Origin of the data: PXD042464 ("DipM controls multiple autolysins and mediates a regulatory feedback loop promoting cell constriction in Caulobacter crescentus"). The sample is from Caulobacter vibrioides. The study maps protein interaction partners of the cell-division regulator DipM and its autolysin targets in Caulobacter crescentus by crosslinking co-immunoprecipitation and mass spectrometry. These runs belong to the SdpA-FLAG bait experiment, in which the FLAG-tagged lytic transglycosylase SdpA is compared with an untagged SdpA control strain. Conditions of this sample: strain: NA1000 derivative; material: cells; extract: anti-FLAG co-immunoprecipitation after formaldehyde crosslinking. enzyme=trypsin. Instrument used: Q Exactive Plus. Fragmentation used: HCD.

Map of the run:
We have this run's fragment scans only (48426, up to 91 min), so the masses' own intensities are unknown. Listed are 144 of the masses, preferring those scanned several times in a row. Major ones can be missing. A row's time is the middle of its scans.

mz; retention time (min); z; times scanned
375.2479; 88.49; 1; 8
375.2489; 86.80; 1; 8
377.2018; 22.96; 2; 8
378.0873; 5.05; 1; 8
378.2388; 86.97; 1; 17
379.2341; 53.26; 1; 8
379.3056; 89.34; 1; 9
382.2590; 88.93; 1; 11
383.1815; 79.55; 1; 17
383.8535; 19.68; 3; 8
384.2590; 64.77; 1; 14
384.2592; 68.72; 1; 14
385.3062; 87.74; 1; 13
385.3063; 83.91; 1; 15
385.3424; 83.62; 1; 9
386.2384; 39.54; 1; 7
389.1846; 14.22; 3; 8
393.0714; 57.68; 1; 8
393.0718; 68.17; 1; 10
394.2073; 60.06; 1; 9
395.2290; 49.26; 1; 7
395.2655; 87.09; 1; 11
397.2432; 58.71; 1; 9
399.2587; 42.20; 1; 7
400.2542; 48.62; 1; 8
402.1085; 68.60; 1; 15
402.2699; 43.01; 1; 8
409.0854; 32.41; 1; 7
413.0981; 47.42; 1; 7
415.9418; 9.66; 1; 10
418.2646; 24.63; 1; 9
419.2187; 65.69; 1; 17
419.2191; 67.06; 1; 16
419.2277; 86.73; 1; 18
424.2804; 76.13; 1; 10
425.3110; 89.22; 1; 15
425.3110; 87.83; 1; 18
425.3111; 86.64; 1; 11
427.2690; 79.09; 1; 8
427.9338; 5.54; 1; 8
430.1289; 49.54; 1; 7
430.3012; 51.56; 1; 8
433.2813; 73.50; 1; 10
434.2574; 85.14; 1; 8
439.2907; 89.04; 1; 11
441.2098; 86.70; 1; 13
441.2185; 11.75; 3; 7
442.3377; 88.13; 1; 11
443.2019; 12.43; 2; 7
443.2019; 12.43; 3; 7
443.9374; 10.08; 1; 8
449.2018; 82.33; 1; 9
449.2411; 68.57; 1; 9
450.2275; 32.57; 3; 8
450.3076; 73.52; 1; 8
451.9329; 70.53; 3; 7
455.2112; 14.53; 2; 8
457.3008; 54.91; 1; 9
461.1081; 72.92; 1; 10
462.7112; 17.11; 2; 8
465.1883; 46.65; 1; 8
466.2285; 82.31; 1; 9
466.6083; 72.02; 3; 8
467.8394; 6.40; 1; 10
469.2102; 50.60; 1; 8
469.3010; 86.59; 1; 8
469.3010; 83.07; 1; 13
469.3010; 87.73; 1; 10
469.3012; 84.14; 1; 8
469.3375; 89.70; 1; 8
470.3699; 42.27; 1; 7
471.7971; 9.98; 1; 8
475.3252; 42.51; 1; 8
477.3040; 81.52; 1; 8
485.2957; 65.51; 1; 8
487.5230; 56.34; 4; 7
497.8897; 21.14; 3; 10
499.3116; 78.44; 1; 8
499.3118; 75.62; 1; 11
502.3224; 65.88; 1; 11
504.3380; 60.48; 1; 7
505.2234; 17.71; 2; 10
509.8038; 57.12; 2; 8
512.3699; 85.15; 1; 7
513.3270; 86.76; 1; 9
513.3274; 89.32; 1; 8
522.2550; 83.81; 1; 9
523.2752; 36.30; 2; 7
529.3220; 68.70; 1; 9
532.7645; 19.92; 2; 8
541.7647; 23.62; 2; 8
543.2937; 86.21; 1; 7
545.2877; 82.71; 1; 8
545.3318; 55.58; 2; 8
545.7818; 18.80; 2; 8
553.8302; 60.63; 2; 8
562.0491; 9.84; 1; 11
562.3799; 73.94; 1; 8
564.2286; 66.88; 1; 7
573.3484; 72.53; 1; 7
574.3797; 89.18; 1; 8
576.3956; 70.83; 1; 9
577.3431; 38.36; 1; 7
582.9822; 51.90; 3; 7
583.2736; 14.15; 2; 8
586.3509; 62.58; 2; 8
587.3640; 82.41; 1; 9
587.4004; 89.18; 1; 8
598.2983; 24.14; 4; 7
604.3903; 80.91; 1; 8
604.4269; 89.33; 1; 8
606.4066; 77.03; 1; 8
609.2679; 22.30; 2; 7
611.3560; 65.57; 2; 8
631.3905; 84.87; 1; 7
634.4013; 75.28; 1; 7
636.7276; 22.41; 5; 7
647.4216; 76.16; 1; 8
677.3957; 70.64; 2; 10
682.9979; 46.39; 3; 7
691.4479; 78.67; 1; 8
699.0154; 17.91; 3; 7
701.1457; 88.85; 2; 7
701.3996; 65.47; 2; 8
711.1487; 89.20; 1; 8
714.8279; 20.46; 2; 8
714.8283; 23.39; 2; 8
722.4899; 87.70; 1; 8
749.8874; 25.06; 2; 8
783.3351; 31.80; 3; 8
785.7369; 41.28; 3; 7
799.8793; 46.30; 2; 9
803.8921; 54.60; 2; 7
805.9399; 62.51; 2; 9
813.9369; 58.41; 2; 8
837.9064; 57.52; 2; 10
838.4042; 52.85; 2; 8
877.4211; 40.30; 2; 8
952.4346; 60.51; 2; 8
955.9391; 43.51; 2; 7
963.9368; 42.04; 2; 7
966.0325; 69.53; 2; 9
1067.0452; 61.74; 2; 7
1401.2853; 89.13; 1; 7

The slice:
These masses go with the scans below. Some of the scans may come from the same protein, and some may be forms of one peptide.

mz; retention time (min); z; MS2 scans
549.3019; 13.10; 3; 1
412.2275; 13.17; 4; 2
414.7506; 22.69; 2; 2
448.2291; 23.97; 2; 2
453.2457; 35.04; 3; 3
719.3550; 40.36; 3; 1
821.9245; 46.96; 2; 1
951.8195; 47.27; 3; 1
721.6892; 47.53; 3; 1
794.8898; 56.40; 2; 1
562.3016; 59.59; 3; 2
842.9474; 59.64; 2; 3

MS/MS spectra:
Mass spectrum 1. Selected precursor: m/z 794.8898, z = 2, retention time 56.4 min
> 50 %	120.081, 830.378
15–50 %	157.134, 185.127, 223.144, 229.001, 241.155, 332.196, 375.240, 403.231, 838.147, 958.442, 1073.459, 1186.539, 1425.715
Possible identities:
1) LAFALDGAPWNEER (fairly high)
Source protein: NrtR DNA-binding winged helix domain-containing protein (CCNA_01517, A0A0H3C851)
Peak labels: 830.378 [y(6)] | 120.081 [immonium F] | 1073.459 [y(9)] | 958.442 [y(8)] | 185.127 [b(2)] | 1186.539 [y(10)] | 332.196 [b(3)] | 375.240 [a(4)] | 403.231 [b(4)] | 157.134 [a(2)]

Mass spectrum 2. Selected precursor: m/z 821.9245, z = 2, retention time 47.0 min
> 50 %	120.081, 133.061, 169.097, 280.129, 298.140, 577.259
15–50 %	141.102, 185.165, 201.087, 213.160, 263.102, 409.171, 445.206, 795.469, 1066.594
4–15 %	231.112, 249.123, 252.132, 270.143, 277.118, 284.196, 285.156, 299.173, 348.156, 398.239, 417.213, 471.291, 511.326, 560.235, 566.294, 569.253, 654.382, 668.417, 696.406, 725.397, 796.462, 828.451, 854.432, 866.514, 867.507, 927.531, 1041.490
Possible identities:
1) IVLGQGGAVAAEPAEFN (high)
Source protein: Exodeoxyribonuclease 7 small subunit (xseB, B8GXC6)
Peak labels: 298.140 [int. AEP] | 120.081 [immonium F] | 577.259 [y(5)] | 133.061 [y(1)] | 280.129 [y(2)] | 169.097 [int. PA] | 263.102 [y(2)-17] | 1066.594 [b(12)] | 141.102 [int. PA-28] | 409.171 [y(3)] | 795.469 [b(9)] | 445.206 [int. PAEF] | 185.165 [a(2)] | 201.087 [int. AE] | 213.160 [b(2)] | 398.239 [int. VLGQ] | 696.406 [b(8)] | 249.123 [int. EF-28] | 299.173 [int. LGQ] | 560.235 [y(5)-17] | 277.118 [int. EF] | 866.514 [b(10)] | 511.326 [b(5)] | 348.156 [int. AEF] | 285.156 [int. GGAV]

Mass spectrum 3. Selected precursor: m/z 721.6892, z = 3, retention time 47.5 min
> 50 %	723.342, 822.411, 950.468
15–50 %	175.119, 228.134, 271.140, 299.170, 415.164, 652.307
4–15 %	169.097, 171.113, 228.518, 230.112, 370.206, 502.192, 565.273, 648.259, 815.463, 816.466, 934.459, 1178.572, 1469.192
Possible identities:
1) GAVAATQSPAMDIQVASNFER (high)
Source protein: Threonine synthase (CCNA_03510, A0A0H3CCG0)
Peak labels: 723.342 [y(6)] | 822.411 [y(7)] | 950.468 [y(8)] | 652.307 [y(5)] | 228.134 [b(3)] | 299.170 [b(4)] | 175.119 [y(1)] | 415.164 [int. PAMD] | 171.113 [int. AV] | 1178.572 [y(10)] | 370.206 [b(5)] | 230.112 [int. TQ] | 565.273 [y(4)] | 169.097 [int. PA]

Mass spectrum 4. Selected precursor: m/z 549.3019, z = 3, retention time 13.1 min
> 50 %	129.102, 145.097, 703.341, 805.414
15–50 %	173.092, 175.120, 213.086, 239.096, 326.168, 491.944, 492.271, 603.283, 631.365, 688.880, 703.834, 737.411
Possible identities:
1) ATPDLSKKPEKFER (fairly high)
Source protein: Threonine synthase (CCNA_03510, A0A0H3CCG0)
Peak labels: 145.097 [a(2)] | 805.414 [y(6)] | 213.086 [int. PD] | 631.365 [y(10)(2+)] | 737.411 [y(12)(2+)] | 173.092 [b(2)] | 175.120 [y(1)] | 688.880 [y(11)(2+)] | 326.168 [int. PDL]

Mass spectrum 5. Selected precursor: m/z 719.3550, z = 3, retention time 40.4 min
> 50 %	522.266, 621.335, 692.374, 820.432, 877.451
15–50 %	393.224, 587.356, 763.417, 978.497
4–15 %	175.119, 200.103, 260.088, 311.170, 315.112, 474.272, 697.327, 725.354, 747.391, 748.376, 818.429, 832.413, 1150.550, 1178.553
Possible identities:
1) KMTIIC(+57.02)ATSGDTGGAAVEAFR (high)
Source protein: Threonine synthase (CCNA_03510, A0A0H3CCG0)
Peak labels: 877.451 [y(9)] | 692.374 [y(6)] | 522.266 [y(4)] | 621.335 [y(5)] | 820.432 [y(8)] | 393.224 [y(3)] | 587.356 [b(5)] | 978.497 [y(10)] | 763.417 [y(7)] | 747.391 [b(6)] | 175.119 [y(1)] | 1178.553 [b(11)] | 474.272 [b(4)] | 818.429 [b(7)] | 1150.550 [y(12)] | 260.088 [int. SGD] | 697.327 [b(14)(2+)] | 311.170 [y(5)(2+)] | 200.103 [int. GAA]

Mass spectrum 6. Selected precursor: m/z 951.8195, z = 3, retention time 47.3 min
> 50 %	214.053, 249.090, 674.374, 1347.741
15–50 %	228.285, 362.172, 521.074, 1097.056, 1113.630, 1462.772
Possible identities:
1) TM(+15.99)LSTLNETGEVVDPHTAVGLAAAQGVR (low)
Source protein: Threonine synthase (CCNA_03510, A0A0H3CCG0), if the peptide is right
Peak labels: 1347.741 [y(14)] | 249.090 [b(2)] | 674.374 [y(14)(2+)] | 1113.630 [y(12)] | 362.172 [b(3)] | 1462.772 [y(15)]

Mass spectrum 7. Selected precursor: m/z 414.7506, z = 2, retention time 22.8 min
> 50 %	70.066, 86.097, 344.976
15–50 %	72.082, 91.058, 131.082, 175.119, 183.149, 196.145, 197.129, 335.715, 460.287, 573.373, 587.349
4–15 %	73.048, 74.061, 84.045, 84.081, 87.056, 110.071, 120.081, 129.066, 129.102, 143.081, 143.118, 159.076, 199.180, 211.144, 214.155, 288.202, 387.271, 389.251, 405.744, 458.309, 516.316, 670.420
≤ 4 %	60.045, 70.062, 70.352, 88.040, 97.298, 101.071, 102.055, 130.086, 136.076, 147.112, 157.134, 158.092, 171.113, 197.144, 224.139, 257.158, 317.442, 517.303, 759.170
Possible identities:
1) SAPIATLR (high)
Source protein: PaaI-family thioesterase (CCNA_03761, A0A0H3CFV5)
Peak labels: 70.066 [immonium P] | 86.097 [immonium L/I] | 460.287 [y(4)] | 183.149 [int. PI-28] | 335.715 [y(6)(2+)] | 175.119 [y(1)] | 573.373 [y(5)] | 131.082 [a(2)] | 405.744 [precursor-18(2+)] | 211.144 [int. PI] | 670.420 [y(6)] | 74.061 [immonium T] | 159.076 [b(2)] | 389.251 [y(3)] | 288.202 [y(2)] | 60.045 [a(1)] | 158.092 [y(1)-17]

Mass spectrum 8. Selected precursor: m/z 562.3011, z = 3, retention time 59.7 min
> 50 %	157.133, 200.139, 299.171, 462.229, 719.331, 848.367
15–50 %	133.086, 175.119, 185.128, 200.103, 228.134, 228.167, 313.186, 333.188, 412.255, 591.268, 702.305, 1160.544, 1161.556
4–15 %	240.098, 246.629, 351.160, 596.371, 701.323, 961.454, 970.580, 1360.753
Possible identities:
1) AINIIAQLEQEESAR (high)
Source protein: Large ribosomal subunit protein bL19 (rplS, P58167)
Peak labels: 157.133 [a(2)] | 200.139 [int. IN-28] | 299.171 [b(3)] | 719.331 [y(6)] | 462.229 [y(4)] | 848.367 [y(7)] | 185.128 [b(2)] | 412.255 [b(4)] | 228.134 [int. IN] | 333.188 [y(3)] | 175.119 [y(1)] | 591.268 [y(5)] | 1161.556 [y(10)+i] | 200.103 [int. AQ] | 1160.544 [y(10)] | 313.186 [int. IAQ] | 702.305 [y(6)-17] | 961.454 [y(8)] | 596.371 [b(6)] | 701.323 [y(6)-18] | 351.160 [y(6)-18(2+)]

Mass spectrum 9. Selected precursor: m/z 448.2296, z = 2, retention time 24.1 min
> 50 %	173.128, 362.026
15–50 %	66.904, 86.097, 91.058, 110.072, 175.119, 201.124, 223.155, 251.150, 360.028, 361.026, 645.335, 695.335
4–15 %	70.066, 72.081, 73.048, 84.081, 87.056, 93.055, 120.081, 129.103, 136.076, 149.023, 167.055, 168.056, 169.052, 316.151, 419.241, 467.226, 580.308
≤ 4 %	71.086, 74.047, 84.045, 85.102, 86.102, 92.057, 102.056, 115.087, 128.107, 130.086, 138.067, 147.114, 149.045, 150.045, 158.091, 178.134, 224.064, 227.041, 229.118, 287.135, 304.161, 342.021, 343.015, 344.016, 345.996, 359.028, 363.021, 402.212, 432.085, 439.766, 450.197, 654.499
Possible identities:
1) SIDIYER (high)
Source protein: Exodeoxyribonuclease 7 small subunit (xseB, B8GXC6)
Peak labels: 173.128 [a(2)] | 695.335 [y(5)] | 86.097 [immonium L/I] | 175.119 [y(1)] | 201.124 [b(2)] | 580.308 [y(4)] | 467.226 [y(3)] | 136.076 [immonium Y] | 316.151 [b(3)] | 450.197 [y(3)-17] | 304.161 [y(2)] | 84.045 [immonium E-18] | 158.091 [y(1)-17] | 102.056 [immonium E] | 287.135 [y(2)-17]

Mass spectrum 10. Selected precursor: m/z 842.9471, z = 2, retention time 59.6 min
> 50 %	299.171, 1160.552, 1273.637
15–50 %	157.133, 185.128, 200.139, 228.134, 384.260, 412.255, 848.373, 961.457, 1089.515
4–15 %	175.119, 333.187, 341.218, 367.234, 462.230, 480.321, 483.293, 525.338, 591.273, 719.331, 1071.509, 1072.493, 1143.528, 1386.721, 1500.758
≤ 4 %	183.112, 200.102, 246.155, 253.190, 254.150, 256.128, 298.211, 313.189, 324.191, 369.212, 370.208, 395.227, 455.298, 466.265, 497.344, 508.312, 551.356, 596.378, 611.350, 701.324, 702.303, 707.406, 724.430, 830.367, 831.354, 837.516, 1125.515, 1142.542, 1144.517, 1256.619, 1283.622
The same neutral mass as scan 8, at another charge and at about the same time. The peaks in common include that scan's y(1), y(3), y(4), y(5), y(6), y(7), y(8) and y(10).
Possible identities:
1) AINIIAQLEQEESAR (high)
Source protein: Large ribosomal subunit protein bL19 (rplS, P58167)
Peak labels: 299.171 [b(3)] | 1160.552 [y(10)] | 1273.637 [y(11)] | 412.255 [b(4)] | 1089.515 [y(9)] | 961.457 [y(8)] | 848.373 [y(7)] | 200.139 [int. IN-28] | 384.260 [a(4)] | 185.128 [b(2)] | 228.134 [int. IN] | 157.133 [a(2)] | 719.331 [y(6)] | 341.218 [int. INI] | 333.187 [y(3)] | 1072.493 [y(9)-17] | 1386.721 [y(12)] | 525.338 [b(5)] | 175.119 [y(1)] | 591.273 [y(5)] | 462.230 [y(4)] | 1071.509 [y(9)-18] | 1500.758 [y(13)] | 1143.528 [y(10)-17] | 395.227 [b(4)-17] | 246.155 [y(2)] | 596.378 [b(6)] | 724.430 [b(7)] | 830.367 [y(7)-18] | 1256.619 [y(11)-17] | 313.189 [int. IAQ] | 508.312 [b(5)-17] | 702.303 [y(6)-17] | 497.344 [a(5)] | 831.354 [y(7)-17] | 701.324 [y(6)-18] | 837.516 [b(8)] | 1142.542 [y(10)-18] | 707.406 [b(7)-17] | 298.211 [int. IIA] | 200.102 [int. AQ]

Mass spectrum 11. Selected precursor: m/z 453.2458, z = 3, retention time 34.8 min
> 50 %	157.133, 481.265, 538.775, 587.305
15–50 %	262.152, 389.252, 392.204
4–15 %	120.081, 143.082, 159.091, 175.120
Possible identities:
1) AIPDFRPGDTLR (fairly high)
Source protein: Large ribosomal subunit protein bL19 (rplS, P58167)
Peak labels: 481.265 [y(8)(2+)] | 157.133 [a(2)] | 587.305 [y(10)(2+)] | 538.775 [y(9)(2+)] | 389.252 [y(3)] | 175.120 [y(1)] | 120.081 [immonium F]

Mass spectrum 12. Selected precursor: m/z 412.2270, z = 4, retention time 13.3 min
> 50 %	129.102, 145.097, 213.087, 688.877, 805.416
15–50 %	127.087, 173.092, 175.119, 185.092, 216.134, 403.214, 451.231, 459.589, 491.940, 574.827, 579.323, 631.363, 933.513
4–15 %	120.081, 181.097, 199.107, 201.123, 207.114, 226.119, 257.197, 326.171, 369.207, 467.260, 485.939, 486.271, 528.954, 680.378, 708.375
Same neutral mass as scan 4, in a different charge state and at about the same time. Recurring here: scan 4's b(2), y(1), y(6), y(10)(2+) and y(11)(2+).
Possible identities:
1) ATPDLSKKPEKFER (high)
Source protein: Threonine synthase (CCNA_03510, A0A0H3CCG0)
Peak labels: 805.416 [y(6)] | 145.097 [a(2)] | 213.087 [int. PD] | 688.877 [y(11)(2+)] | 491.940 [y(12)(3+)] | 173.092 [b(2)] | 216.134 [int. SK] | 403.214 [y(6)(2+)] | 185.092 [int. PD-28] | 574.827 [y(9)(2+)] | 579.323 [y(4)] | 459.589 [y(11)(3+)] | 933.513 [y(7)] | 631.363 [y(10)(2+)] | 175.119 [y(1)] | 451.231 [y(3)] | 201.123 [int. LS] | 369.207 [y(12)(4+)] | 708.375 [y(5)] | 257.197 [int. KK] | 467.260 [y(7)(2+)] | 326.171 [int. PDL] | 226.119 [y(3)(2+)] | 120.081 [immonium F] | 680.378 [y(11)-17(2+)] | 181.097 [int. TP-18] | 199.107 [int. TP]

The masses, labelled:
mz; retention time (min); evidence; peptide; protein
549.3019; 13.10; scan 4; ATPDLSKKPEKFER; Threonine synthase (A0A0H3CCG0)
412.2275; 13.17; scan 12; ATPDLSKKPEKFER; Threonine synthase (A0A0H3CCG0)
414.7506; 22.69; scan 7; SAPIATLR; PaaI-family thioesterase (A0A0H3CFV5)
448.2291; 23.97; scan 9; SIDIYER; xseB
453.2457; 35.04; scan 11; AIPDFRPGDTLR; rplS
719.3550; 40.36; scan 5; KMTIIC(+57.02)ATSGDTGGAAVEAFR; Threonine synthase (A0A0H3CCG0)
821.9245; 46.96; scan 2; IVLGQGGAVAAEPAEFN; xseB
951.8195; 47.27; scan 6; TM(+15.99)LSTLNETGEVVDPHTAVGLAAAQGVR (uncertain); Threonine synthase (A0A0H3CCG0), if the peptide is right
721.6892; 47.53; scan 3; GAVAATQSPAMDIQVASNFER; Threonine synthase (A0A0H3CCG0)
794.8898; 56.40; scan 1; LAFALDGAPWNEER; NrtR DNA-binding winged helix domain-containing protein (A0A0H3C851)
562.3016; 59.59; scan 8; AINIIAQLEQEESAR; rplS
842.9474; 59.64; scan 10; AINIIAQLEQEESAR; rplS

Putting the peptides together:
- Scans 2 and 9: 2 peptides of Exodeoxyribonuclease 7 small subunit (xseB, B8GXC6). These scans cover residues 40-46 and 68-84 of its 84 residues.
- Scans 3, 4, 5 and 12: 3 peptides of Threonine synthase (CCNA_03510, A0A0H3CCG0). These scans cover residues 133-153, 298-318 and 433-446 of its 465 residues. Scan 6 may belong here too.
- Scans 8, 10 and 11: 2 peptides of Large ribosomal subunit protein bL19 (rplS, P58167). These scans cover residues 2-16 and 22-33 of its 131 residues.